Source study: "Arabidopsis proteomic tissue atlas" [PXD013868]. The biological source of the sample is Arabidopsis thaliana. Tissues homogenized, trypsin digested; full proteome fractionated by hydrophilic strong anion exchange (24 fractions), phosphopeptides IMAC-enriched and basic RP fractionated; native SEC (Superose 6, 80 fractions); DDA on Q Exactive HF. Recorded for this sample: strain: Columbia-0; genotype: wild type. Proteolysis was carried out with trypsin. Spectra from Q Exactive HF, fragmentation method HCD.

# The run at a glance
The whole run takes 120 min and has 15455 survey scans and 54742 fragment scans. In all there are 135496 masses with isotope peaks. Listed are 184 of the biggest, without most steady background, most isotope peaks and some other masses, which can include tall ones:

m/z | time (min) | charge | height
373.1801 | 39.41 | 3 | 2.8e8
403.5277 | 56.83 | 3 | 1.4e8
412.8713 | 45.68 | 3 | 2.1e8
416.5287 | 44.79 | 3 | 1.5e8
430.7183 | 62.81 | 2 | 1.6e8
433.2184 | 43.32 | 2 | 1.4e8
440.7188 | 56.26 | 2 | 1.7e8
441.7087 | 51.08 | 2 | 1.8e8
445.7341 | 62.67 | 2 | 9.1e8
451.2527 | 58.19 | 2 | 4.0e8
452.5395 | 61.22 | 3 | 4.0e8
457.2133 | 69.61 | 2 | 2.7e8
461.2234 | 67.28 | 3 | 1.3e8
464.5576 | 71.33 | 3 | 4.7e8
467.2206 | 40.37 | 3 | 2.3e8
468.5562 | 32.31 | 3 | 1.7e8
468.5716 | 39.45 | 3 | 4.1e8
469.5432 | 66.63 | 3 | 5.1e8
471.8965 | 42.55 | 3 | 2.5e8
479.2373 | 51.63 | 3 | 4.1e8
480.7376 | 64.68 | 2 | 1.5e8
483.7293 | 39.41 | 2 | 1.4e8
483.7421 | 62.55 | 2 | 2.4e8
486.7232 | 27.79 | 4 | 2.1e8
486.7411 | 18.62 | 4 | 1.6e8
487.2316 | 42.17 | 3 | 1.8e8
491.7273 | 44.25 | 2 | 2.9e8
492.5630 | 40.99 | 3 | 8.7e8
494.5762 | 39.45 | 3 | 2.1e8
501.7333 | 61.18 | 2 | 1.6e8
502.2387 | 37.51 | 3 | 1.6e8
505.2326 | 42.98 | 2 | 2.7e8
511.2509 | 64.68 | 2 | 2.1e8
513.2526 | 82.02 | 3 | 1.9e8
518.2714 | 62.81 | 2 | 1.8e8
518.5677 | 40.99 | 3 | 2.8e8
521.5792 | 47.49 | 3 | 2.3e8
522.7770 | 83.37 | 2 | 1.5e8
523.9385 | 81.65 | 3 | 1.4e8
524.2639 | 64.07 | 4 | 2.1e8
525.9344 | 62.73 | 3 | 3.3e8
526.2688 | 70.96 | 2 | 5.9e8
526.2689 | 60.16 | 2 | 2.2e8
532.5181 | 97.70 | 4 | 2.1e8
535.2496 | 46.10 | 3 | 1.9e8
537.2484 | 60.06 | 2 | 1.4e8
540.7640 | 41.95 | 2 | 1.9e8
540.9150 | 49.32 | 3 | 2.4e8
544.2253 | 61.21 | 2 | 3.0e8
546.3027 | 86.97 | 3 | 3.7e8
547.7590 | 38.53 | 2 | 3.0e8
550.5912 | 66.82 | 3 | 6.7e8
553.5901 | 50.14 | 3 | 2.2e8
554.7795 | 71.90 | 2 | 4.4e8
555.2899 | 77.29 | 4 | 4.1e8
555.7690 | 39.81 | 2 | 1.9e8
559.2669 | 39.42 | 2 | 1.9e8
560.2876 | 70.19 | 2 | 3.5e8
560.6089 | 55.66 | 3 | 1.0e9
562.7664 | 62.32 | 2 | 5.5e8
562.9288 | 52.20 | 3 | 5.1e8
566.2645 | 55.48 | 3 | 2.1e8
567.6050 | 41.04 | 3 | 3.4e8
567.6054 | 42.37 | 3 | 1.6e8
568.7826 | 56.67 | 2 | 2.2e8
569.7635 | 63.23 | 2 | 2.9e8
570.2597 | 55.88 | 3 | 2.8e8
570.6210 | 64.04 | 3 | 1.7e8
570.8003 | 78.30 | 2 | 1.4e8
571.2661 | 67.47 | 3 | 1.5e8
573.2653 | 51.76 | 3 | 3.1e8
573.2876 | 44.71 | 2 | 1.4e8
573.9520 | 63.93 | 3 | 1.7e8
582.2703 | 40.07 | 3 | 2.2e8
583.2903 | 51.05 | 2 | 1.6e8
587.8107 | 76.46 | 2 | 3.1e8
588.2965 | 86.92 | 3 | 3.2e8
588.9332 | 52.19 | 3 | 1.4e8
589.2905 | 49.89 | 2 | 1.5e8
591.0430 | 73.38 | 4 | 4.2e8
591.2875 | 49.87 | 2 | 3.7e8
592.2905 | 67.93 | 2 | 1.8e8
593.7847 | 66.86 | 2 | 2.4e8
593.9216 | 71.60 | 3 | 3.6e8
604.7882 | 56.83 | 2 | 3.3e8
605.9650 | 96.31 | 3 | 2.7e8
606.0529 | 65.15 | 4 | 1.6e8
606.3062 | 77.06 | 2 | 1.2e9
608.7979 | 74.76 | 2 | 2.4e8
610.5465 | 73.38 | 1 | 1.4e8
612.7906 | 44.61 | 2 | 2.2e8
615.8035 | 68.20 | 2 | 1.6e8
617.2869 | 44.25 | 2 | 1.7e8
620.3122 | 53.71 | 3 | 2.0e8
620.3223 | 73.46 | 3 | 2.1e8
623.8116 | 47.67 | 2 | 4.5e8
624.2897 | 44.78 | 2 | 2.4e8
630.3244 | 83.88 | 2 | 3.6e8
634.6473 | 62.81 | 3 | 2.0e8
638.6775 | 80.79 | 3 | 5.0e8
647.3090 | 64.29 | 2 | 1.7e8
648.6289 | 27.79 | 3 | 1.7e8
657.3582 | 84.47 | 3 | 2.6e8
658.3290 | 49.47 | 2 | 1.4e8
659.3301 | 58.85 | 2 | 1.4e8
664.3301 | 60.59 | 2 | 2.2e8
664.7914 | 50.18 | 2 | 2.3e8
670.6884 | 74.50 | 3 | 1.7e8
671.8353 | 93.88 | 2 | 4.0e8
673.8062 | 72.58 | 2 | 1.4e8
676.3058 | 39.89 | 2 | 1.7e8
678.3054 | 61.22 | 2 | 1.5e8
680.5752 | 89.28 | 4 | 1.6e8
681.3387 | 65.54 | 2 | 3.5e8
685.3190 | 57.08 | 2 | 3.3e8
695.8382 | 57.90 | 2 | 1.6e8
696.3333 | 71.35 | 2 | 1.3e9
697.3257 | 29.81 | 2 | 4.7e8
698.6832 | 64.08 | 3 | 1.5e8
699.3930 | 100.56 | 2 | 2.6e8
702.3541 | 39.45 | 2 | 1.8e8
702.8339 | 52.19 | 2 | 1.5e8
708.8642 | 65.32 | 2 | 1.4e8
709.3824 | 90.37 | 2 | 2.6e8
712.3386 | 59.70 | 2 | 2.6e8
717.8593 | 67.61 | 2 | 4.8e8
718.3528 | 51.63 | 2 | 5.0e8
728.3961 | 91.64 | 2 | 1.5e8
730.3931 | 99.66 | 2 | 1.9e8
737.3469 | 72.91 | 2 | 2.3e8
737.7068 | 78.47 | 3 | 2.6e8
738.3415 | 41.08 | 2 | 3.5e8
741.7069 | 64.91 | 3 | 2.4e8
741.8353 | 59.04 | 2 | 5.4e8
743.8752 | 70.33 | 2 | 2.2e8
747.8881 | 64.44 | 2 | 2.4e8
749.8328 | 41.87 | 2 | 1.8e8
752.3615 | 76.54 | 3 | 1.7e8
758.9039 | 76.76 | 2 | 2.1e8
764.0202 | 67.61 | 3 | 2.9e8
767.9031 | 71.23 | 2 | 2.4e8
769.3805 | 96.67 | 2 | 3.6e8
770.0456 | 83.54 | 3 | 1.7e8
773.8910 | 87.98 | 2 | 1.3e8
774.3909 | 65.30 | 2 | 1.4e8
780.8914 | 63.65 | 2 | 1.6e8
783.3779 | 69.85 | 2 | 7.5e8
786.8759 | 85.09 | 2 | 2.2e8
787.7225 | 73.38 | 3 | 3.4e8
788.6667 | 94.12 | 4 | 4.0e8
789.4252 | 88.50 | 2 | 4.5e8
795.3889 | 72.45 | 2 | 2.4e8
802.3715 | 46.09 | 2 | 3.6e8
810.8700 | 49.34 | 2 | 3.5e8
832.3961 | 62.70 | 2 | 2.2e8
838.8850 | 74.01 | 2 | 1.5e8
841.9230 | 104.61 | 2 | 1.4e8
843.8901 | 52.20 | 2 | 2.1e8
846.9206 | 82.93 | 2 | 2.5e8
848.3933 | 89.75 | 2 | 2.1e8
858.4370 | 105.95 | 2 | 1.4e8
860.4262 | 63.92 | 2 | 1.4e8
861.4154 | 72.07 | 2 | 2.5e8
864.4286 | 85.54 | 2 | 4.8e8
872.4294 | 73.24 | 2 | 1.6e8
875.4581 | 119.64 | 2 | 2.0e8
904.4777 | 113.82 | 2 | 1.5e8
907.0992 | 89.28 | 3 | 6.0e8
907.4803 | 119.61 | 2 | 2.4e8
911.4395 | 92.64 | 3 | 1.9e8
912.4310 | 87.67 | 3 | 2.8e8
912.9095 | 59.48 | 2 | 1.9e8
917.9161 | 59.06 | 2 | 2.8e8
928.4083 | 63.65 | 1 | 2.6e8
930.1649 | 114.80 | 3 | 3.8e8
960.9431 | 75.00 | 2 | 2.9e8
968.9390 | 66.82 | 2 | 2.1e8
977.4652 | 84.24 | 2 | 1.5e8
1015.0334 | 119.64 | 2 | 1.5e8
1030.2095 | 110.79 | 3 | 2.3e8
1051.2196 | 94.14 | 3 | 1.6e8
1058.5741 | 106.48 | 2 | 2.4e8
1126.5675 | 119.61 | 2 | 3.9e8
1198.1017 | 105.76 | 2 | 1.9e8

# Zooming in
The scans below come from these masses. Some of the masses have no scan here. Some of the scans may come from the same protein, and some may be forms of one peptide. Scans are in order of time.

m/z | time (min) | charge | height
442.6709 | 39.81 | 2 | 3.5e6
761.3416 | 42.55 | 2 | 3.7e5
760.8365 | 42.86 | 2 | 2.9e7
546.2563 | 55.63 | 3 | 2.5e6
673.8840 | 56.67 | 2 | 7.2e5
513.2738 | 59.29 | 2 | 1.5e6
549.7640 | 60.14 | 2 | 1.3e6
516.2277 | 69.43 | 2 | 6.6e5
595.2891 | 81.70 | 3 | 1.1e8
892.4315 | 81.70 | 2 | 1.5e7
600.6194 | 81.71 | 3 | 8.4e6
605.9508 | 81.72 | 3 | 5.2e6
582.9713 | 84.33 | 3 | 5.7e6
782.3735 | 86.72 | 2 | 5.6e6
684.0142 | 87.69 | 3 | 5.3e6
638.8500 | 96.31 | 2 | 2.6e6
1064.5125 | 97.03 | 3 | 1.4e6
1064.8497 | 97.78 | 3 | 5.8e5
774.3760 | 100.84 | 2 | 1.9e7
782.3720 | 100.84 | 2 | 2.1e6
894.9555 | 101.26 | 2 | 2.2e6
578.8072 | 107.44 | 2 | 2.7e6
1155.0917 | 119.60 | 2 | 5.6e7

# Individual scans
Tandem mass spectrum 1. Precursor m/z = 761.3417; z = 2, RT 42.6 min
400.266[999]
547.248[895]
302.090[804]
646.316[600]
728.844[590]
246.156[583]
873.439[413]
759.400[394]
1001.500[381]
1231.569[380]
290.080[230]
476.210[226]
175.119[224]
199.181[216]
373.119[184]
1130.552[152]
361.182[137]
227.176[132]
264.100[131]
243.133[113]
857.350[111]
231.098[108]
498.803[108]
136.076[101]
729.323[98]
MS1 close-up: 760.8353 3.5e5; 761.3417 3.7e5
Top candidate: EC[Carbamidomethyl]TEQNLVADDAR with an M+1 precursor, 99%
Source protein: Protein WVD2-like 2 (WDL2, Q9ASW8)
Peak assignments: 175.12 (y1); 231.10 (internal-TE); 246.16 (y2); 290.08 (b2); 361.18 (y3); 373.12 (b3-H2O); 476.21 (y4); 547.25 (y5); 646.32 (y6); 759.40 (y7); 857.35 (b7-H2O); 873.44 (y8); 1001.50 (y9); 1130.55 (y10)

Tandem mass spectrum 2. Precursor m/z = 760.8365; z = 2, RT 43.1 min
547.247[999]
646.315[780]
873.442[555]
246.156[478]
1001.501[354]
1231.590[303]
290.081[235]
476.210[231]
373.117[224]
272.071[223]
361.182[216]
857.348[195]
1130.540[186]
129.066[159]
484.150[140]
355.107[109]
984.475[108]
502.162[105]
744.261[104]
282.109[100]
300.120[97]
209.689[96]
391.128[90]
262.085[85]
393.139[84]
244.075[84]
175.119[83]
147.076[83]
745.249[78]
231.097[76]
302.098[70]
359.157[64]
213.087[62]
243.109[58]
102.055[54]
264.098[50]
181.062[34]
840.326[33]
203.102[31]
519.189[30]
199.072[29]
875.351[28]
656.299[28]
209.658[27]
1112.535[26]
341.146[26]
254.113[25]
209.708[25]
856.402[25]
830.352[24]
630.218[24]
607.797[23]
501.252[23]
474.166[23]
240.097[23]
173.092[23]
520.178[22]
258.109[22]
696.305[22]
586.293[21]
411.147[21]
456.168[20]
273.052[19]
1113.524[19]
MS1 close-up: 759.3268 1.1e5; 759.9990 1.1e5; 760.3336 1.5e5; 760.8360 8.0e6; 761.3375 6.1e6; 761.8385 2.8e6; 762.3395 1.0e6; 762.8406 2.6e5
Top candidate: EC[Carbamidomethyl]TEQNLVADDAR, 99%
Source protein: Protein WVD2-like 2 (WDL2, Q9ASW8)
Peak assignments: 102.06 (a1); 175.12 (y1); 203.10 (internal-TE-CO); 213.09 (internal-TE-H2O); 231.10 (internal-TE); 240.10 (internal-EQ-H2O); 243.11 (internal-QN); 246.16 (y2); 258.11 (internal-EQ); 262.09 (a2); 272.07 (b2-H2O); 290.08 (b2); 302.10 (internal-ADD); 341.15 (internal-TEQ-H2O); 359.16 (internal-TEQ); 361.18 (y3); 373.12 (b3-H2O); 391.13 (b3); 476.21 (y4); 501.25 (y9 2+); 502.16 (b4-H2O); 519.19 (internal-C[Carbamidomethyl]TEQ); 547.25 (y5); 630.22 (b5-H2O); 646.32 (y6); 744.26 (b6-H2O); 745.25 (b6-NH3); 857.35 (b7-H2O); 873.44 (y8); 875.35 (b7); 984.48 (y9-NH3); 1001.50 (y9); 1112.54 (y10-H2O); 1113.52 (y10-NH3); 1130.54 (y10); 1231.59 (y11)

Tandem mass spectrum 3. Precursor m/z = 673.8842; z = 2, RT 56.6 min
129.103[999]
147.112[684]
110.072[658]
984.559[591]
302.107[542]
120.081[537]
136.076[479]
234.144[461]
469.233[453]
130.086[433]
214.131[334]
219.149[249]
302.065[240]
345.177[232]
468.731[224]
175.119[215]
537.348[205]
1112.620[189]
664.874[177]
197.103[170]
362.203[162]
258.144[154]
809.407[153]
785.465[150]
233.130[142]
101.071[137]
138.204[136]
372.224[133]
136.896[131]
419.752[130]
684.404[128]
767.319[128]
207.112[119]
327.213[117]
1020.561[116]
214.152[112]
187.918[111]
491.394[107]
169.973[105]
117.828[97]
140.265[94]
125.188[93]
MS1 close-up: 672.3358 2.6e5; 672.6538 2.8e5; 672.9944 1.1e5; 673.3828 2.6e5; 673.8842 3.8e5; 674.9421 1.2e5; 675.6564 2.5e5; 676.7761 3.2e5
Top candidate: GRLPIFTAQQSK with an M+1 precursor, 99%
Source protein: Beta-glucosidase 15 (BGLU15, O64879)
Peak assignments: 101.07 (Q immonium); 120.08 (F immonium); 129.10 (y1-H2O); 130.09 (y1-NH3); 147.11 (y1); 197.10 (b2-NH3); 214.13 (b2); 234.14 (y2); 327.21 (b3); 345.18 (y3-NH3); 362.20 (y3); 419.75 (b8-H2O 2+); 537.35 (b5); 664.87 (prec-NH3 2+); 785.47 (b7); 809.41 (y7); 984.56 (b9); 1112.62 (b10)

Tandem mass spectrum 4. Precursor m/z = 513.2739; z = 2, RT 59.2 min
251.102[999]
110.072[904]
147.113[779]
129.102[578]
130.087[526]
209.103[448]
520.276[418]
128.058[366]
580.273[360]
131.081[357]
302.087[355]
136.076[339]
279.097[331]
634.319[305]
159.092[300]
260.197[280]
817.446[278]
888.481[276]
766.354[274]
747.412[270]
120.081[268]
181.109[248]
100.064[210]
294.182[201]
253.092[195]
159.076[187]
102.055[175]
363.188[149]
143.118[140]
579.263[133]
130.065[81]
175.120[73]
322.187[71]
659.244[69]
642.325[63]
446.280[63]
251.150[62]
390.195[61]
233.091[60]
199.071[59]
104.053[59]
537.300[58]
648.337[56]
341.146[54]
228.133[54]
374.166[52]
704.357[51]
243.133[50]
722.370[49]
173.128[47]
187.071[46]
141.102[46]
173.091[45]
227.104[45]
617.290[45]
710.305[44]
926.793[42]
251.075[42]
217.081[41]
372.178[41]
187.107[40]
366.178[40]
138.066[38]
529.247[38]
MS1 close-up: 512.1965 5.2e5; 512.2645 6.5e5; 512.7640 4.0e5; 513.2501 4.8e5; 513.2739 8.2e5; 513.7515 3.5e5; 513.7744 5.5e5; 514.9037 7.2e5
Top candidate: HAIEEWLK, 99%
Source protein: U-box domain-containing protein 35 (PUB35, Q9SW11)
Peak assignments: 102.06 (E immonium); 110.07 (H immonium); 129.10 (y1-H2O); 130.09 (y1-NH3); 147.11 (y1); 159.09 (W immonium); 181.11 (a2); 209.10 (b2); 260.20 (y2); 322.19 (b3); 372.18 (internal-IEE); 446.28 (y3); 580.27 (b5); 704.36 (y5); 766.35 (b6); 817.45 (y6); 888.48 (y7)

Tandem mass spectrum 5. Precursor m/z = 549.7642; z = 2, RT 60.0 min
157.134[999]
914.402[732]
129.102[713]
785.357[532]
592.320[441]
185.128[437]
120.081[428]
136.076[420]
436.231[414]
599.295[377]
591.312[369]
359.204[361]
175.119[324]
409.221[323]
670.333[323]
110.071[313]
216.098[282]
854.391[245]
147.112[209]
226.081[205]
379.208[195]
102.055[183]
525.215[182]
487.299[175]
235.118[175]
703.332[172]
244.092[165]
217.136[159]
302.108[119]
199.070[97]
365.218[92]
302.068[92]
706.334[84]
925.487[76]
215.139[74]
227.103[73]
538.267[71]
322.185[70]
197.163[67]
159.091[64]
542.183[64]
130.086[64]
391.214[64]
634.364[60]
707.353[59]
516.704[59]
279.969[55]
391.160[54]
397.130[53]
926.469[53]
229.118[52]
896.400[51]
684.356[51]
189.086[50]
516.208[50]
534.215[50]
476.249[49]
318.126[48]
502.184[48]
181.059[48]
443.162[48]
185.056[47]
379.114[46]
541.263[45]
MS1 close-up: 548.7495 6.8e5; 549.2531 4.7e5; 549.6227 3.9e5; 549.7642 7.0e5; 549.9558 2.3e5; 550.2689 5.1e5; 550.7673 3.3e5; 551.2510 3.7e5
Top candidate: ALEDAYGGFR, 99%
Source protein: Beta-glucosidase 15 (BGLU15, O64879)
Peak assignments: 102.06 (E immonium); 120.08 (F immonium); 136.08 (Y immonium); 157.13 (a2); 175.12 (y1); 185.13 (b2); 322.19 (y2); 379.21 (y3); 436.23 (y4); 599.30 (y5); 670.33 (y6); 785.36 (y7); 914.40 (y8)

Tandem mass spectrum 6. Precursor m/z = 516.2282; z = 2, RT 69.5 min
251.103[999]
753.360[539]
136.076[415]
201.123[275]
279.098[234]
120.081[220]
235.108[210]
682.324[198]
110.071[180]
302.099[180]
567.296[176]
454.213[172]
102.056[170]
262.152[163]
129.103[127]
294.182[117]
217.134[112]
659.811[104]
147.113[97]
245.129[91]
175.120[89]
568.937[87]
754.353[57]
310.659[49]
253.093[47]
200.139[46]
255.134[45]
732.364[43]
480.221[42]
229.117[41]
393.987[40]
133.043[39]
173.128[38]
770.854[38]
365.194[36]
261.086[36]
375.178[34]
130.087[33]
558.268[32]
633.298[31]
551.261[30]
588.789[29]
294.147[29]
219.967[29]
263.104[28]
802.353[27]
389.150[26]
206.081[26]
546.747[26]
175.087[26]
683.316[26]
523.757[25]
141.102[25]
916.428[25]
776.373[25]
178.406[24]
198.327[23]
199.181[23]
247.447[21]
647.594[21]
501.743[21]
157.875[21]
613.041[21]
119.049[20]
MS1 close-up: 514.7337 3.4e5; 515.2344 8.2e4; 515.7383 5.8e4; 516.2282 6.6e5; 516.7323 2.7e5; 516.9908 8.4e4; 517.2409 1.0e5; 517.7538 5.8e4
Top candidate: DYADIC[Carbamidomethyl]FK, 99%
Source protein: Beta-glucosidase 15 (BGLU15, O64879) (or a close relative)
Peak assignments: 120.08 (F immonium); 129.10 (y1-H2O); 130.09 (y1-NH3); 133.04 (C(cam) immonium); 136.08 (Y immonium); 147.11 (y1); 201.12 (internal-DI-CO); 229.12 (internal-DI); 235.11 (internal-YA); 251.10 (a2); 261.09 (b2-H2O); 279.10 (b2); 294.18 (y2); 389.15 (internal-DIC[Carbamidomethyl]); 454.21 (y3); 567.30 (y4); 682.32 (y5); 753.36 (y6); 916.43 (y7)

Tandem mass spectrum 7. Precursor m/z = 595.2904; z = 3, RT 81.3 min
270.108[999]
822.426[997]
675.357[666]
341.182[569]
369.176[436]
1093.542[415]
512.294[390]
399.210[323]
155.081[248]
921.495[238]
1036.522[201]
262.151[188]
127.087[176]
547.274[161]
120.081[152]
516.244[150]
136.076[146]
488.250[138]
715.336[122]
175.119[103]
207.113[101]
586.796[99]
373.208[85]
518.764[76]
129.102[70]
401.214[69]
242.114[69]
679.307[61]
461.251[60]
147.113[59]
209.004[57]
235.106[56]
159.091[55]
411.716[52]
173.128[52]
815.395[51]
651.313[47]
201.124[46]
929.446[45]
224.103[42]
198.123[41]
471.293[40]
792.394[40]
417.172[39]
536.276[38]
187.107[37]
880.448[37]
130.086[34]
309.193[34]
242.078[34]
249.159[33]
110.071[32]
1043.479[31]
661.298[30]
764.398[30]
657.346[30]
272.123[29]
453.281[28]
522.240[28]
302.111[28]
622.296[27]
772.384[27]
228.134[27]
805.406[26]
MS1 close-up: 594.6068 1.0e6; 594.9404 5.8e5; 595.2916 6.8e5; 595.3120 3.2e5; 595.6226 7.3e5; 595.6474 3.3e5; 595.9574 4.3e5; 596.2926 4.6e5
Top candidate: GPSIWDTFSEKYPEK, 99%
Source protein: Beta-glucosidase 15 (BGLU15, O64879) (or a close relative)
Peak assignments: 120.08 (F immonium); 127.09 (a2); 129.10 (y1-H2O); 130.09 (y1-NH3); 136.08 (Y immonium); 147.11 (y1); 155.08 (b2); 159.09 (W immonium); 187.11 (y3 2+); 224.10 (b3-H2O); 242.11 (b3); 373.21 (y3); 536.28 (y4); 622.30 (y10 2+); 715.34 (y11 2+); 815.40 (y13 2+); 880.45 (y7)

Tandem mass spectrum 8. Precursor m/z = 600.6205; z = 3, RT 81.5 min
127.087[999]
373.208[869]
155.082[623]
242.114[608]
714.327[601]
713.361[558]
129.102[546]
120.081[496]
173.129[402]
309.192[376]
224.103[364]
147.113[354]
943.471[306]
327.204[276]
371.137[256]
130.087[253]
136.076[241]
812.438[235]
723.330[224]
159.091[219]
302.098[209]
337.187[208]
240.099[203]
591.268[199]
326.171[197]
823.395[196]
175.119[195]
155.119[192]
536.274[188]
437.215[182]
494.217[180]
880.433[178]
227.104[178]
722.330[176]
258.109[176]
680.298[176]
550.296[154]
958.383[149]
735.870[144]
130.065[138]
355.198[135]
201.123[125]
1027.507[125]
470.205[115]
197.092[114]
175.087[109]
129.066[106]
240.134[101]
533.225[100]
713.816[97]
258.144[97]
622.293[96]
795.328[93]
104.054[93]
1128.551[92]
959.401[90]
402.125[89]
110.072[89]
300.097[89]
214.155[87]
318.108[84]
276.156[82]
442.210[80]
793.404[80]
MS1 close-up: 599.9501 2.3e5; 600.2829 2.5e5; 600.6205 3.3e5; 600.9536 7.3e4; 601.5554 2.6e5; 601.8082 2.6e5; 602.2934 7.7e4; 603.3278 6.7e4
Relative to scan 7, this peptide measures about 15.99 Da heavier. Recurring here: scan 7's b2, b3, y1, y3, y4, y7 and y10 2+. Shifted by that mass, divided by the ion's charge: scan 7's y11 2+ to 723.33, y13 2+ to 823.40.
Top candidate: GPSIW[Oxidation]DTFSEKYPEK, 90%
Source protein: Beta-glucosidase 15 (BGLU15, O64879) (or a close relative)
Peak assignments: 120.08 (F immonium); 127.09 (a2); 129.10 (y1-H2O); 130.09 (y1-NH3); 136.08 (Y immonium); 147.11 (y1); 155.08 (b2); 159.09 (W immonium); 173.13 (internal-SI-CO); 201.12 (internal-SI); 224.10 (b3-H2O); 227.10 (internal-PE); 242.11 (b3); 258.14 (y2-H2O); 276.16 (y2); 318.11 (internal-W[Oxidation]D); 327.20 (a4); 337.19 (b4-H2O); 355.20 (b4); 373.21 (y3); 536.27 (y4); 622.29 (y10 2+); 714.33 (b12 2+); 723.33 (y11 2+); 793.40 (y6); 823.40 (y13 2+); 880.43 (y7); 1027.51 (y8); 1128.55 (y9)

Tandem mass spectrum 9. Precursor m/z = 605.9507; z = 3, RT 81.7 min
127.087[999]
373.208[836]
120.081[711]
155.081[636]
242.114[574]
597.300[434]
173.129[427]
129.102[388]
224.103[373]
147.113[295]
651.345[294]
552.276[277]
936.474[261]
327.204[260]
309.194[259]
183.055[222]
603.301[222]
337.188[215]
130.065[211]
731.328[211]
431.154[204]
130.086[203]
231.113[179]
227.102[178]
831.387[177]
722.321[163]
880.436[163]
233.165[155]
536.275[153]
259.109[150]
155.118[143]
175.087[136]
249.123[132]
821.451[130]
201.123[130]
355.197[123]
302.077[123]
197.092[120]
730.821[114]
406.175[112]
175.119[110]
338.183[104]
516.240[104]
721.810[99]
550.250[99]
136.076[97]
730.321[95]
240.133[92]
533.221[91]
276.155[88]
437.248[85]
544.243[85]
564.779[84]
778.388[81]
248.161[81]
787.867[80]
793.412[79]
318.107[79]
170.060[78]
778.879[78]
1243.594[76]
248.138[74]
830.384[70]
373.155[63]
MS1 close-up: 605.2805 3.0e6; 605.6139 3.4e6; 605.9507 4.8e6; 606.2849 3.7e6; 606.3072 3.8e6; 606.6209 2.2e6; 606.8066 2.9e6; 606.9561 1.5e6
Against scan 7, this peptide measures about 31.98 Da heavier. The peaks in common include scan 7's b2, b3, y1, y3, y4 and y7. Moved by the same mass, divided by the ion's charge: that scan's y11 2+ to 731.33, y13 2+ to 831.39.
Top candidate: GPSIW[Dioxidation]DTFSEKYPEK, 90%
Source protein: Beta-glucosidase 15 (BGLU15, O64879) (or a close relative)
Peak assignments: 120.08 (F immonium); 127.09 (a2); 129.10 (y1-H2O); 130.09 (y1-NH3); 136.08 (Y immonium); 147.11 (y1); 155.08 (b2); 173.13 (internal-SI-CO); 201.12 (internal-SI); 224.10 (b3-H2O); 227.10 (internal-PE); 231.11 (internal-TF-H2O); 242.11 (b3); 249.12 (internal-TF); 276.16 (y2); 327.20 (a4); 337.19 (b4-H2O); 355.20 (b4); 373.21 (y3); 536.28 (y4); 564.78 (y9 2+); 722.32 (b12 2+); 731.33 (y11 2+); 787.87 (y12 2+); 793.41 (y6); 831.39 (y13 2+); 880.44 (y7); 1243.59 (y10)

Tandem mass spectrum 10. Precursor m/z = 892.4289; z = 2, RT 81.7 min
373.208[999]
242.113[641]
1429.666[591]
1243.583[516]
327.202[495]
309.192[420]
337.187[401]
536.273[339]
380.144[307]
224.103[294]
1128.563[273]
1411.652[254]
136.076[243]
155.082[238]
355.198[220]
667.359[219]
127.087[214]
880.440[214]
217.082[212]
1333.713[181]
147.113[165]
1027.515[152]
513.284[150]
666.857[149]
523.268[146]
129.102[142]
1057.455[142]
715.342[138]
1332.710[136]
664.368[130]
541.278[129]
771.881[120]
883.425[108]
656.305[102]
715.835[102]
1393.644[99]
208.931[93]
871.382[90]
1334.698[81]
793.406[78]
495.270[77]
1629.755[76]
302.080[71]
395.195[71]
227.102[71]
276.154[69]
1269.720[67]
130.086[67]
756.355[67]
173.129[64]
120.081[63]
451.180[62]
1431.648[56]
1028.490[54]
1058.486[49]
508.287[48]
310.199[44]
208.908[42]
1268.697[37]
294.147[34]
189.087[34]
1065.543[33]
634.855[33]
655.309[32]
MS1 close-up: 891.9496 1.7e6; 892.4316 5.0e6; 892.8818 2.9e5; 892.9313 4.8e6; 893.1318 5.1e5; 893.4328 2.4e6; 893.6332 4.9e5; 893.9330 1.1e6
Same neutral mass as scan 7, at another charge and at about the same time. Recurring here: that scan's b2, b3, y1, y3, y4, y7 and y11 2+.
Top candidate: GPSIWDTFSEKYPEK, 99%
Source protein: Beta-glucosidase 15 (BGLU15, O64879) (or a close relative)
Peak assignments: 120.08 (F immonium); 127.09 (a2); 129.10 (y1-H2O); 130.09 (y1-NH3); 136.08 (Y immonium); 147.11 (y1); 155.08 (b2); 189.09 (internal-DT-CO); 217.08 (internal-DT); 224.10 (b3-H2O); 227.10 (internal-PE); 242.11 (b3); 276.15 (y2); 327.20 (a4); 337.19 (b4-H2O); 355.20 (b4); 373.21 (y3); 451.18 (internal-DTFS); 513.28 (a5); 523.27 (b5-H2O); 536.27 (y4); 541.28 (b5); 656.31 (b6); 664.37 (y5); 715.34 (y11 2+); 771.88 (y12 2+); 793.41 (y6); 880.44 (y7); 883.43 (prec-H2O 2+); 1027.52 (y8); 1128.56 (y9); 1243.58 (y10); 1393.64 (b12-H2O); 1411.65 (b12); 1429.67 (y11)

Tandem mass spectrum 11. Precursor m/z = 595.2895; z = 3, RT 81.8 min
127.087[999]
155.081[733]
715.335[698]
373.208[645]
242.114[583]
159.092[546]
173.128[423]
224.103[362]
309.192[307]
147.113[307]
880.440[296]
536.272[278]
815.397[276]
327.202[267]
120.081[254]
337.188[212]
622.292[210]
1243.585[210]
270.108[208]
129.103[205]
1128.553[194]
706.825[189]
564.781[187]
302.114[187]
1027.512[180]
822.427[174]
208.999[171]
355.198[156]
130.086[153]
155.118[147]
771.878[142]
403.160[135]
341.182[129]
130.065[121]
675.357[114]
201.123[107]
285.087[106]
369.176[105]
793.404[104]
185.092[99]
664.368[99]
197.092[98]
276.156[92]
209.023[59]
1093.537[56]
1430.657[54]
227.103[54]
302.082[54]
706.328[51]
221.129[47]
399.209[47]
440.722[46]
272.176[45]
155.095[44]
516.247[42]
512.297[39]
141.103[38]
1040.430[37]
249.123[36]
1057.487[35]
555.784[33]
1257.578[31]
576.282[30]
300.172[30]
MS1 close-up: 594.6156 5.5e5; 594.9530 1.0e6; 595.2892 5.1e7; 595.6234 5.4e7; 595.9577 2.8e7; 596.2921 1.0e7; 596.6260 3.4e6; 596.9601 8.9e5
The same precursor as scan 7. Shared peaks include that scan's b3, y1, y3, y4, y7, y10 2+, y11 2+ and y13 2+.
Top candidate: GPSIWDTFSEKYPEK, 99%
Source protein: Beta-glucosidase 15 (BGLU15, O64879) (or a close relative)
Peak assignments: 120.08 (F immonium); 127.09 (a2); 129.10 (y1-H2O); 130.09 (y1-NH3); 147.11 (y1); 155.08 (b2); 159.09 (W immonium); 173.13 (internal-SI-CO); 185.09 (internal-PS); 201.12 (internal-SI); 221.13 (internal-TF-CO); 224.10 (b3-H2O); 227.10 (internal-PE); 242.11 (b3); 249.12 (internal-TF); 272.18 (internal-IW-CO); 276.16 (y2); 300.17 (internal-IW); 302.11 (internal-WD); 327.20 (a4); 337.19 (b4-H2O); 355.20 (b4); 373.21 (y3); 403.16 (internal-WDT); 440.72 (y7 2+); 516.25 (internal-IWDT); 536.27 (y4); 564.78 (y9 2+); 576.28 (y14 3+); 622.29 (y10 2+); 664.37 (y5); 706.33 (b12 2+); 706.83 (y11-NH3 2+); 715.34 (y11 2+); 771.88 (y12 2+); 793.40 (y6); 815.40 (y13 2+); 880.44 (y7); 1027.51 (y8); 1128.55 (y9); 1243.59 (y10)

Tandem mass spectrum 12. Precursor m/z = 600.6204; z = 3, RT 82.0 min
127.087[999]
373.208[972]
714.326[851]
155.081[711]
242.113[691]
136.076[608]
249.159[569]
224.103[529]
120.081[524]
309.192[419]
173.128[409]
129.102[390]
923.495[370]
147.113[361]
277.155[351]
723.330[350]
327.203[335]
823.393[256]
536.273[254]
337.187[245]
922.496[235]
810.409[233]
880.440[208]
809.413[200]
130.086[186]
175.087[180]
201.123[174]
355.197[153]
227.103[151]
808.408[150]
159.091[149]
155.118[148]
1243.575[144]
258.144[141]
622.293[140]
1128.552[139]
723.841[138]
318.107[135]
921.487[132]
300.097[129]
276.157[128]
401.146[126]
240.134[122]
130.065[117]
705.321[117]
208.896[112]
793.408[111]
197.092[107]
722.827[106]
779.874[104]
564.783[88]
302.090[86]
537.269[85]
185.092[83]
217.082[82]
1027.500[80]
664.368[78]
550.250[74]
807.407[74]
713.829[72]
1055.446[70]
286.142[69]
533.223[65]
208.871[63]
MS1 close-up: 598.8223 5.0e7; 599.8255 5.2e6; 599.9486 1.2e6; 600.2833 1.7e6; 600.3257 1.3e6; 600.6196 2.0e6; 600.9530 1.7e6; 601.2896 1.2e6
The same precursor as scan 8. Shared peaks include that scan's y4, y6, y7, y8, y9, y10 2+, y11 2+ and y13 2+.
Top candidate: GPSIW[Oxidation]DTFSEKYPEK, 90%
Source protein: Beta-glucosidase 15 (BGLU15, O64879) (or a close relative)
Peak assignments: 120.08 (F immonium); 127.09 (a2); 129.10 (y1-H2O); 130.09 (y1-NH3); 136.08 (Y immonium); 147.11 (y1); 155.08 (b2); 159.09 (W immonium); 173.13 (internal-SI-CO); 185.09 (internal-PS); 201.12 (internal-SI); 217.08 (internal-DT); 224.10 (b3-H2O); 227.10 (internal-PE); 242.11 (b3); 258.14 (y2-H2O); 276.16 (y2); 318.11 (internal-W[Oxidation]D); 327.20 (a4); 337.19 (b4-H2O); 355.20 (b4); 373.21 (y3); 536.27 (y4); 564.78 (y9 2+); 622.29 (y10 2+); 664.37 (y5); 705.32 (b12-H2O 2+); 714.33 (b12 2+); 723.33 (y11 2+); 779.87 (y12 2+); 793.41 (y6); 823.39 (y13 2+); 880.44 (y7); 1027.50 (y8); 1128.55 (y9); 1243.58 (y10)

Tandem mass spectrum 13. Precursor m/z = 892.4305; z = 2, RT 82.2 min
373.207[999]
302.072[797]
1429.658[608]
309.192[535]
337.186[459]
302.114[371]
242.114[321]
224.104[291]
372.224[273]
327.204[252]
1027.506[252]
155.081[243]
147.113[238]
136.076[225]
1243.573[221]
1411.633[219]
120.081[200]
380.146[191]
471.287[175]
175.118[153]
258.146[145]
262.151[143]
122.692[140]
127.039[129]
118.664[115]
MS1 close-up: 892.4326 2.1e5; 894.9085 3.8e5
The same neutral mass as scan 11, at another charge and at about the same time. Recurring here: that scan's b2, b3, y1, y3, y8 and y10.
Top candidate: GPSIWDTFSEKYPEK, 99%
Source protein: Beta-glucosidase 15 (BGLU15, O64879) (or a close relative)
Peak assignments: 120.08 (F immonium); 136.08 (Y immonium); 147.11 (y1); 155.08 (b2); 224.10 (b3-H2O); 242.11 (b3); 258.15 (y2-H2O); 302.11 (internal-WD); 337.19 (b4-H2O); 373.21 (y3); 1027.51 (y8); 1243.57 (y10); 1411.63 (b12); 1429.66 (y11)

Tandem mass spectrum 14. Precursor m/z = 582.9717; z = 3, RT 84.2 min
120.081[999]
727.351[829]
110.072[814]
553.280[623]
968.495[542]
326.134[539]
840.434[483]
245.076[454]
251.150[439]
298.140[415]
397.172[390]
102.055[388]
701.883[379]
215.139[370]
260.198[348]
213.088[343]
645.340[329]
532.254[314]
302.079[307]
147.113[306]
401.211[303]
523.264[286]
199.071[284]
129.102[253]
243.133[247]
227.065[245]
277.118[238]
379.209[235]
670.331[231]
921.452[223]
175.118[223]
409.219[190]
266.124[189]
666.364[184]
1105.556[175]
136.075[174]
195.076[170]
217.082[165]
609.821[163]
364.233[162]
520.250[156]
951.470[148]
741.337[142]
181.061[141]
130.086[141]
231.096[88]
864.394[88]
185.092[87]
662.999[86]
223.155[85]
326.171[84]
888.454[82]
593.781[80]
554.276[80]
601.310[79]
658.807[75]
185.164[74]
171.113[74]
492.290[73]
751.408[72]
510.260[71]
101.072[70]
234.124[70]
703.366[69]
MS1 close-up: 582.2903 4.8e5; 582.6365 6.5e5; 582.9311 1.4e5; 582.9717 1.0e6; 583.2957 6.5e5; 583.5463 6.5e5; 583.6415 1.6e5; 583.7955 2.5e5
Top candidate: EDVALLHQIGFNAYR with an M+1 precursor, 99%
Source protein: Beta-glucosidase 15 (BGLU15, O64879)
Peak assignments: 101.07 (Q immonium); 102.06 (a1); 110.07 (H immonium); 120.08 (F immonium); 136.08 (Y immonium); 171.11 (internal-VA); 175.12 (y1); 217.08 (a2); 223.16 (internal-LH-CO); 227.07 (b2-H2O); 245.08 (b2); 251.15 (internal-LH); 266.12 (internal-HQ); 326.13 (b3-H2O); 364.23 (internal-LLH); 379.21 (internal-LHQ); 397.17 (b4-H2O); 409.22 (y3); 492.29 (internal-LLHQ); 510.26 (b5-H2O); 523.26 (y4); 553.28 (y9 2+); 601.31 (y10-NH3 2+); 609.82 (y10 2+); 666.36 (y11 2+); 670.33 (y5); 701.88 (y12 2+); 727.35 (y6); 840.43 (y7); 888.45 (b8-H2O); 951.47 (y8-NH3); 968.50 (y8); 1105.56 (y9)

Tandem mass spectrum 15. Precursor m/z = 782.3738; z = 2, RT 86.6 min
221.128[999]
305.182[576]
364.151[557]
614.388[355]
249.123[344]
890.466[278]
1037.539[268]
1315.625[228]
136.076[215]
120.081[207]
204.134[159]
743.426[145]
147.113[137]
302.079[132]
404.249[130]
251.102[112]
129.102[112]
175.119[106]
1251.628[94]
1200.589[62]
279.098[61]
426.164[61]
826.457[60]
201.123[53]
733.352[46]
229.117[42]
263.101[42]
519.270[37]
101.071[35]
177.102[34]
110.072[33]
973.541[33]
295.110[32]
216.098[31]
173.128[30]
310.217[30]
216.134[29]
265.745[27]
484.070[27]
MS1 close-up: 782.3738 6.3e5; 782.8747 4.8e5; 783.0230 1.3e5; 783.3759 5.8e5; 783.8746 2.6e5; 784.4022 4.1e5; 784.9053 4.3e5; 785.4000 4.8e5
Top candidate: TFDYFM[Oxidation]EPLVTGK, 99%
Source protein: Beta-glucosidase 15 (BGLU15, O64879) (or a close relative)
Peak assignments: 120.08 (F immonium); 129.10 (y1-H2O); 136.08 (Y immonium); 147.11 (y1); 173.13 (internal-VT-CO); 201.12 (internal-VT); 204.13 (y2); 221.13 (a2); 249.12 (b2); 251.10 (internal-DY-CO); 263.10 (internal-FD); 279.10 (internal-DY); 295.11 (internal-FM[Oxidation]); 305.18 (y3); 364.15 (b3); 404.25 (y4); 426.16 (internal-FDY); 519.27 (y9 2+); 614.39 (y6); 743.43 (y7); 890.47 (y8); 973.54 (y9-CH4SO); 1037.54 (y9); 1200.59 (y10); 1251.63 (y11-CH4SO); 1315.63 (y11)

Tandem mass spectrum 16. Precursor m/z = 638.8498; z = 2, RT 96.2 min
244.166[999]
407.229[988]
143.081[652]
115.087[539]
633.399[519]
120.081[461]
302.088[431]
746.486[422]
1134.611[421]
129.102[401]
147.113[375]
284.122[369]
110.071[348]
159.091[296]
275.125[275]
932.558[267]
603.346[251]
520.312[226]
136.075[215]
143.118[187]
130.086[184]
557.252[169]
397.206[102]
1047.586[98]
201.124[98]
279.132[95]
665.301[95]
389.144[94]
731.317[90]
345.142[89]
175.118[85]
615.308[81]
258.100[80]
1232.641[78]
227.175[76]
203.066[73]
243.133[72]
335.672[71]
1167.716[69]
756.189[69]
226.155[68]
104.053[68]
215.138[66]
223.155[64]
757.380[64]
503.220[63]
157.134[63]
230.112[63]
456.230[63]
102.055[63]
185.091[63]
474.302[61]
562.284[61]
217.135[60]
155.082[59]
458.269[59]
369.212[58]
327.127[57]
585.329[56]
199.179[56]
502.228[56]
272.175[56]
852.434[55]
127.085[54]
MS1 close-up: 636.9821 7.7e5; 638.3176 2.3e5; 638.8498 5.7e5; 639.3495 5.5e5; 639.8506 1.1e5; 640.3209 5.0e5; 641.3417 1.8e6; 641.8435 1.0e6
Top candidate: AASDWLLIYPK, 99%
Source protein: Beta-glucosidase 15 (BGLU15, O64879) (or a close relative)
Peak assignments: 115.09 (a2); 129.10 (y1-H2O); 130.09 (y1-NH3); 136.08 (Y immonium); 143.08 (b2); 147.11 (y1); 159.09 (W immonium); 199.18 (internal-LL-CO); 203.07 (internal-SD); 226.16 (y2-H2O); 227.18 (internal-LL); 230.11 (b3); 244.17 (y2); 327.13 (b4-H2O); 345.14 (b4); 389.14 (internal-SDW); 407.23 (y3); 458.27 (y7-NH3 2+); 502.23 (internal-SDWL); 520.31 (y4); 633.40 (y5); 746.49 (y6); 757.38 (b7); 932.56 (y7); 1047.59 (y8); 1134.61 (y9)

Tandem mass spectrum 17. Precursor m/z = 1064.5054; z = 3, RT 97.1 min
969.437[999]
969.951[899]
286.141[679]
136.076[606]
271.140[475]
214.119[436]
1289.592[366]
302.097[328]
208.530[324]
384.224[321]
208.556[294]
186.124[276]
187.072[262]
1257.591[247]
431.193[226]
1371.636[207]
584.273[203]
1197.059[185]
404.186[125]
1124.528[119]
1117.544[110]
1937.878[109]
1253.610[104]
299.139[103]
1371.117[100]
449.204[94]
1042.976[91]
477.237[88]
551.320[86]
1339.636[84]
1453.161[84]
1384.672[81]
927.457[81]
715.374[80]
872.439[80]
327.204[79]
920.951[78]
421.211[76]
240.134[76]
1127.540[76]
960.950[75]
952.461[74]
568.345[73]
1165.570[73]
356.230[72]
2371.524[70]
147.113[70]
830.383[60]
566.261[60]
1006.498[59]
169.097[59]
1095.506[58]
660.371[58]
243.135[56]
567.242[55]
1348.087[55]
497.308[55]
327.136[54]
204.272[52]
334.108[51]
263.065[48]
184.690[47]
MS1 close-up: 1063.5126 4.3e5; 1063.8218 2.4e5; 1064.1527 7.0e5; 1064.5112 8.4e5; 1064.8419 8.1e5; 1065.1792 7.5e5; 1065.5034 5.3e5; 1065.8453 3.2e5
Top candidate: NVGILAM[Oxidation]DIYFPPTC[Carbamidomethyl]VQQ[Deamidated]EALEAHDGASK, 45%; or NVGILAM[Oxidation]DIYFPPTC[Carbamidomethyl]VQ[Deamidated]QEALEAHDGASK, 40%; or another sequence or form, 15%
Source protein: Hydroxymethylglutaryl-CoA synthase (HMGS, P54873)
Peak assignments (first sequence): 136.08 (Y immonium); 147.11 (y1); 186.12 (a2); 214.12 (b2); 271.14 (b3); 299.14 (y6-NH3 2+); 334.11 (internal-AM[Oxidation]D); 356.23 (a4); 384.22 (b4); 477.24 (y5); 497.31 (b5); 551.32 (b6-NH3); 568.35 (b6); 715.37 (b7); 927.46 (y9); 960.95 (y18-H2O 2+); 969.95 (y18 2+); 1127.54 (y11); 1253.61 (b11); 1348.09 (y24 2+)

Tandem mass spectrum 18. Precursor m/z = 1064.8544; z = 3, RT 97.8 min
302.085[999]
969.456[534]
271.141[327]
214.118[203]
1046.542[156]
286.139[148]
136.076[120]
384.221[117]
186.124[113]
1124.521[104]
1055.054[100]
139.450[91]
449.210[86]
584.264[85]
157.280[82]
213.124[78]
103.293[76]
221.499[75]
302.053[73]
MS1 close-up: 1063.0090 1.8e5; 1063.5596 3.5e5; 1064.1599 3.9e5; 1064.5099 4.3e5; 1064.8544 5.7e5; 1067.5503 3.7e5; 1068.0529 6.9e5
Top candidate: NVGILAM[Oxidation]DIYFPPTC[Carbamidomethyl]VQQEALEAHDGASK with an M+2 precursor, 60%; or another sequence or form, 40%
Source protein: Hydroxymethylglutaryl-CoA synthase (HMGS, P54873), if the peptide is right
Peak assignments: 136.08 (Y immonium); 186.12 (a2); 214.12 (b2); 271.14 (b3); 384.22 (b4); 969.46 (y18 2+); 1124.52 (y20 2+)

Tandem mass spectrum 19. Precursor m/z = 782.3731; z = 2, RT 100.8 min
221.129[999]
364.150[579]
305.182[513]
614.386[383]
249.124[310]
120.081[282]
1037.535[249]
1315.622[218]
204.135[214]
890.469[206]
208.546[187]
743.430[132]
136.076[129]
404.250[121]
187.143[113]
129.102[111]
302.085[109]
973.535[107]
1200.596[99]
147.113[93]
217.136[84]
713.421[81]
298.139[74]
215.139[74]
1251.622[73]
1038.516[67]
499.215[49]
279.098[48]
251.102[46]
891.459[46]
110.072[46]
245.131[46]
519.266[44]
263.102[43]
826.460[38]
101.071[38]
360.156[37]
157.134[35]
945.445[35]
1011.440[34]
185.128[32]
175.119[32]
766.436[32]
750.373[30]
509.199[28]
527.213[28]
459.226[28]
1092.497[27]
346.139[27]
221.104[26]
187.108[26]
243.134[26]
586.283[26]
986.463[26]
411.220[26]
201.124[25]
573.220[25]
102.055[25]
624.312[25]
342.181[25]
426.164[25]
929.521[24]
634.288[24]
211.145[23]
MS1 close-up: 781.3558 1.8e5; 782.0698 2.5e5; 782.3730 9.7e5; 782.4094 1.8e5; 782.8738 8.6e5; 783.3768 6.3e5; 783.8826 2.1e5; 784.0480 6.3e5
Same precursor as scan 15, but 14 min later. Recurring here: scan 15's y4, y6, y7, y8, y9, y9 2+, y10 and y11.
Top candidate: TFDYFM[Oxidation]EPLVTGK, 99%
Source protein: Beta-glucosidase 15 (BGLU15, O64879) (or a close relative)
Peak assignments: 102.06 (E immonium); 120.08 (F immonium); 129.10 (y1-H2O); 136.08 (Y immonium); 147.11 (y1); 187.11 (y2-NH3); 201.12 (internal-VT); 204.14 (y2); 211.15 (internal-PL); 221.13 (a2); 249.12 (b2); 251.10 (internal-DY-CO); 263.10 (internal-FD); 279.10 (internal-DY); 305.18 (y3); 346.14 (b3-H2O); 364.15 (b3); 404.25 (y4); 426.16 (internal-FDY); 499.22 (a4); 509.20 (b4-H2O); 519.27 (y9 2+); 527.21 (b4); 614.39 (y6); 743.43 (y7); 750.37 (prec-CH4SO 2+); 890.47 (y8); 973.54 (y9-CH4SO); 1037.54 (y9); 1200.60 (y10); 1251.62 (y11-CH4SO); 1315.62 (y11)

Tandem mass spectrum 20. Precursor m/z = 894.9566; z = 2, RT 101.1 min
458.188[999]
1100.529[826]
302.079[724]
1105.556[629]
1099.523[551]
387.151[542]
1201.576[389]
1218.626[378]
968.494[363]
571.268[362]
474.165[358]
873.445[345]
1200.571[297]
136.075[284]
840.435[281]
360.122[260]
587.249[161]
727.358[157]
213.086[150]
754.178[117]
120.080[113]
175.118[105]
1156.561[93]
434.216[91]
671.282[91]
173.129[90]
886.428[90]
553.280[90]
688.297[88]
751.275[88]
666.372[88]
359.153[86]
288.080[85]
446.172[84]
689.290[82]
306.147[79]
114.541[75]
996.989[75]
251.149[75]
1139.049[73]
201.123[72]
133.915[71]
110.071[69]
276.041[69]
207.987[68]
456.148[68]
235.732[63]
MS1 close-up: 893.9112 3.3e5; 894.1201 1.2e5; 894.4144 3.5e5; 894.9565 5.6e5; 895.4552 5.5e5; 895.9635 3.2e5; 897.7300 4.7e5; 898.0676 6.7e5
Top candidate: [Carbamyl]-EDVALLHQIGFNAYR, 90%
Source protein: Beta-glucosidase 15 (BGLU15, O64879)
Peak assignments: 110.07 (H immonium); 120.08 (F immonium); 136.08 (Y immonium); 175.12 (y1); 251.15 (internal-LH); 288.08 (b2); 359.15 (a3); 387.15 (b3); 458.19 (b4); 553.28 (y9 2+); 571.27 (b5); 666.37 (y11 2+); 727.36 (y6); 840.44 (y7); 886.43 (prec-NH3 2+); 968.49 (y8); 1105.56 (y9); 1218.63 (y10)

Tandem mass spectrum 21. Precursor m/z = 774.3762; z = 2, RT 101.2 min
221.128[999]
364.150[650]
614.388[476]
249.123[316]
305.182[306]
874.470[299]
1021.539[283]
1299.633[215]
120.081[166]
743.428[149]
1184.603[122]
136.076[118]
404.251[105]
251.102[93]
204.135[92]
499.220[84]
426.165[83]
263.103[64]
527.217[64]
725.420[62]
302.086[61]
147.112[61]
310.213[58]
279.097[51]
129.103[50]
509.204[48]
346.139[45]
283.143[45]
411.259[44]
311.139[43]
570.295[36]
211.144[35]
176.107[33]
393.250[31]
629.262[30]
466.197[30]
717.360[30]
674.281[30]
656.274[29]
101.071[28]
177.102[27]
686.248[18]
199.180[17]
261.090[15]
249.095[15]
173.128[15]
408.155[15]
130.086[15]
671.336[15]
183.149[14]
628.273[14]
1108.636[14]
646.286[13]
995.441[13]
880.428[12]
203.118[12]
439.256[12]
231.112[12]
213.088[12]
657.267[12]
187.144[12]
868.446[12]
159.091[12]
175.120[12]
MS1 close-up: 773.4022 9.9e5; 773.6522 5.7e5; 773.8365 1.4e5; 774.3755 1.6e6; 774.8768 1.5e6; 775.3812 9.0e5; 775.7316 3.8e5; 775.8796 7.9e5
Against scan 19, the neutral mass is about 15.99 Da lighter. Recurring here: that scan's b3, b4, y1, y2, y3, y4, y6 and y7. Shifted by that mass: that scan's y8 to 874.47, y9 to 1021.54, y10 to 1184.60, y11 to 1299.63.
Top candidate: TFDYFMEPLVTGK, 99%
Source protein: Beta-glucosidase 15 (BGLU15, O64879) (or a close relative)
Peak assignments: 120.08 (F immonium); 129.10 (y1-H2O); 130.09 (y1-NH3); 136.08 (Y immonium); 147.11 (y1); 183.15 (internal-PL-CO); 204.14 (y2); 211.14 (internal-PL); 221.13 (a2); 231.11 (b2-H2O); 249.12 (b2); 251.10 (internal-DY-CO); 261.09 (internal-ME); 263.10 (internal-FD); 279.10 (internal-DY); 283.14 (internal-YF-CO); 305.18 (y3); 310.21 (internal-PLV); 311.14 (internal-YF); 346.14 (b3-H2O); 364.15 (b3); 404.25 (y4); 411.26 (internal-PLVT); 426.17 (internal-FDY); 439.26 (internal-EPLV); 499.22 (a4); 509.20 (b4-H2O); 527.22 (b4); 614.39 (y6); 646.29 (a5); 656.27 (b5-H2O); 674.28 (b5); 725.42 (y7-H2O); 743.43 (y7); 874.47 (y8); 1021.54 (y9); 1184.60 (y10); 1299.63 (y11)

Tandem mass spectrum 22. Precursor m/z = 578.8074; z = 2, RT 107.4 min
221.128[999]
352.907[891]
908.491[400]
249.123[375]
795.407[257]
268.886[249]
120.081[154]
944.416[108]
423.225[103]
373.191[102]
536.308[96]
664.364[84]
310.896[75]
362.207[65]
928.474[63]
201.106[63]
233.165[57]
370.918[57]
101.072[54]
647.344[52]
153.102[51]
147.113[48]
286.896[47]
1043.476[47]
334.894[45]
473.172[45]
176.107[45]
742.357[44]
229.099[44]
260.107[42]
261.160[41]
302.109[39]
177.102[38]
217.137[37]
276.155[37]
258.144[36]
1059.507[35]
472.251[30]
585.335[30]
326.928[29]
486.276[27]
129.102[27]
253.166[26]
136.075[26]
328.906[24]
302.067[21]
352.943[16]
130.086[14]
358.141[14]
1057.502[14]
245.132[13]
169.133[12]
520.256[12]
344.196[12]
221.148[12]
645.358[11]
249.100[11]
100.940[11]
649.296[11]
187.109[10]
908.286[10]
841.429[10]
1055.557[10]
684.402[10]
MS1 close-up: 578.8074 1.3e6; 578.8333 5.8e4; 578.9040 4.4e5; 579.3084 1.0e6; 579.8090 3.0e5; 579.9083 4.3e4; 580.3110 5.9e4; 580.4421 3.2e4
Top candidate: TFLMQLFEK, 99%
Source protein: Hydroxymethylglutaryl-CoA synthase (HMGS, P54873)
Peak assignments: 101.07 (Q immonium); 120.08 (F immonium); 129.10 (y1-H2O); 130.09 (y1-NH3); 147.11 (y1); 217.14 (internal-LM-CO); 221.13 (a2); 233.17 (internal-FL-CO); 245.13 (internal-LM); 249.12 (b2); 258.14 (y2-H2O); 260.11 (internal-MQ); 261.16 (internal-FL); 276.16 (y2); 344.20 (b3-H2O); 362.21 (b3); 373.19 (internal-LMQ); 423.23 (y3); 486.28 (internal-LMQL); 520.26 (internal-FLMQ); 536.31 (y4); 647.34 (y5-NH3); 664.36 (y5); 795.41 (y6); 908.49 (y7); 1055.56 (y8)

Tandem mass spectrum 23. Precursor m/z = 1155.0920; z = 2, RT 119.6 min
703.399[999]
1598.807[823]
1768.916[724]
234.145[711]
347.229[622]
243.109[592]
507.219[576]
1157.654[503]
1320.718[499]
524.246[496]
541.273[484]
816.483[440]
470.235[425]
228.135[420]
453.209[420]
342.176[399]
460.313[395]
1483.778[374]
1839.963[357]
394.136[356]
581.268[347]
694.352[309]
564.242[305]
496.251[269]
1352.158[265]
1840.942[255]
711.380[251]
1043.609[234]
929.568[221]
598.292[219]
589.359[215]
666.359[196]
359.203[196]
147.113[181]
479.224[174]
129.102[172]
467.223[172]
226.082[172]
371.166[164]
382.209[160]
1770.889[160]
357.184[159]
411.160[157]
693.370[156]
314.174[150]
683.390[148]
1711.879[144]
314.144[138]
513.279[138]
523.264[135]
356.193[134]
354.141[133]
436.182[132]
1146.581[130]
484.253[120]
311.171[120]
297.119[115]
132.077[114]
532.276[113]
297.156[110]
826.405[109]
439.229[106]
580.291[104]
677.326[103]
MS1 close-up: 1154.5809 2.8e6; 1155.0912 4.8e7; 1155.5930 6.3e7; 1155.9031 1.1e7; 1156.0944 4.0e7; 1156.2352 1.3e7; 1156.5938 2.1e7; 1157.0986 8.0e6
Top candidate: GGINQAGIDYYNNLINELLSK, 99%
Source protein: Beta-glucosidase 15 (BGLU15, O64879) (or a close relative)
Peak assignments: 129.10 (y1-H2O); 147.11 (y1); 228.14 (b3); 234.15 (y2); 243.11 (internal-NQ); 314.14 (internal-NQA); 342.18 (b4); 347.23 (y3); 356.19 (internal-INQ); 371.17 (internal-NQAG); 453.21 (b5-NH3); 460.31 (y4); 470.24 (b5); 513.28 (a6); 523.26 (b6-H2O); 524.25 (b6-NH3); 541.27 (b6); 581.27 (b7-NH3); 589.36 (y5); 598.29 (b7); 693.37 (b8-H2O); 694.35 (b8-NH3); 703.40 (y6); 711.38 (b8); 816.48 (y7); 826.41 (b9); 929.57 (y8); 1043.61 (y9); 1146.58 (prec-NH3 2+); 1157.65 (y10); 1320.72 (y11); 1483.78 (y12); 1598.81 (y13); 1711.88 (y14); 1768.92 (y15); 1839.96 (y16)

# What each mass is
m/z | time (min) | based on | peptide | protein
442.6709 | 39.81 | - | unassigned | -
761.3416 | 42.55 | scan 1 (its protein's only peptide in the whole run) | EC[Carbamidomethyl]TEQNLVADDAR with an M+1 precursor | WDL2 (rests on one peptide)
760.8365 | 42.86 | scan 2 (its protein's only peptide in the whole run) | EC[Carbamidomethyl]TEQNLVADDAR | WDL2 (rests on one peptide)
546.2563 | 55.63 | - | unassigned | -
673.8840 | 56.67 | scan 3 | GRLPIFTAQQSK with an M+1 precursor | BGLU15
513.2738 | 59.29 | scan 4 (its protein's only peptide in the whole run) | HAIEEWLK | PUB35 (rests on one peptide)
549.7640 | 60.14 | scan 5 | ALEDAYGGFR | BGLU15
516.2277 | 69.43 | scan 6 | DYADIC[Carbamidomethyl]FK | BGLU15 (or a close relative)
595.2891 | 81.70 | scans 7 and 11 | GPSIWDTFSEKYPEK | BGLU15 (or a close relative)
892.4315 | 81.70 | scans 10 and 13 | GPSIWDTFSEKYPEK | BGLU15 (or a close relative)
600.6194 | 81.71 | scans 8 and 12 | GPSIW[Oxidation]DTFSEKYPEK | BGLU15 (or a close relative)
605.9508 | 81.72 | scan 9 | GPSIW[Dioxidation]DTFSEKYPEK | BGLU15 (or a close relative)
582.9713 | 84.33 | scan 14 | EDVALLHQIGFNAYR with an M+1 precursor | BGLU15
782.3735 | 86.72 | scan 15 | TFDYFM[Oxidation]EPLVTGK | BGLU15 (or a close relative)
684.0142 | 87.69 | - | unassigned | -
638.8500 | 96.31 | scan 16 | AASDWLLIYPK | BGLU15 (or a close relative)
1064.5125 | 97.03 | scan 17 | NVGILAM[Oxidation]DIYFPPTC[Carbamidomethyl]VQQ[Deamidated]EALEAHDGASK (uncertain) | HMGS
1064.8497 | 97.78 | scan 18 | NVGILAM[Oxidation]DIYFPPTC[Carbamidomethyl]VQQEALEAHDGASK with an M+2 precursor (uncertain) | HMGS, if the peptide is right
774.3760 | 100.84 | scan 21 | TFDYFMEPLVTGK | BGLU15 (or a close relative)
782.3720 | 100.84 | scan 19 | TFDYFM[Oxidation]EPLVTGK | BGLU15 (or a close relative)
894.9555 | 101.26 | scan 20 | [Carbamyl]-EDVALLHQIGFNAYR | BGLU15
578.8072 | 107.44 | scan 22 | TFLMQLFEK | HMGS
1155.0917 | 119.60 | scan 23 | GGINQAGIDYYNNLINELLSK | BGLU15 (or a close relative)

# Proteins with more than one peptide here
- Scans 3, 5, 6, 7, 8, 9, 10, 11, 12, 13, 14, 15, 16, 19, 20, 21 and 23: 8 peptides of Beta-glucosidase 15 (BGLU15, O64879). These scans cover residues 61-75, 94-108, 124-144, 160-169, 179-186, 295-307, 318-329 and 381-391 of its 506 residues. 5 of the peptides could also come from a close relative.
- Scans 17 and 22: 2 peptides of Hydroxymethylglutaryl-CoA synthase (HMGS, P54873). These scans cover residues 4-32 and 94-102 of its 461 residues. Scan 18 may belong here too.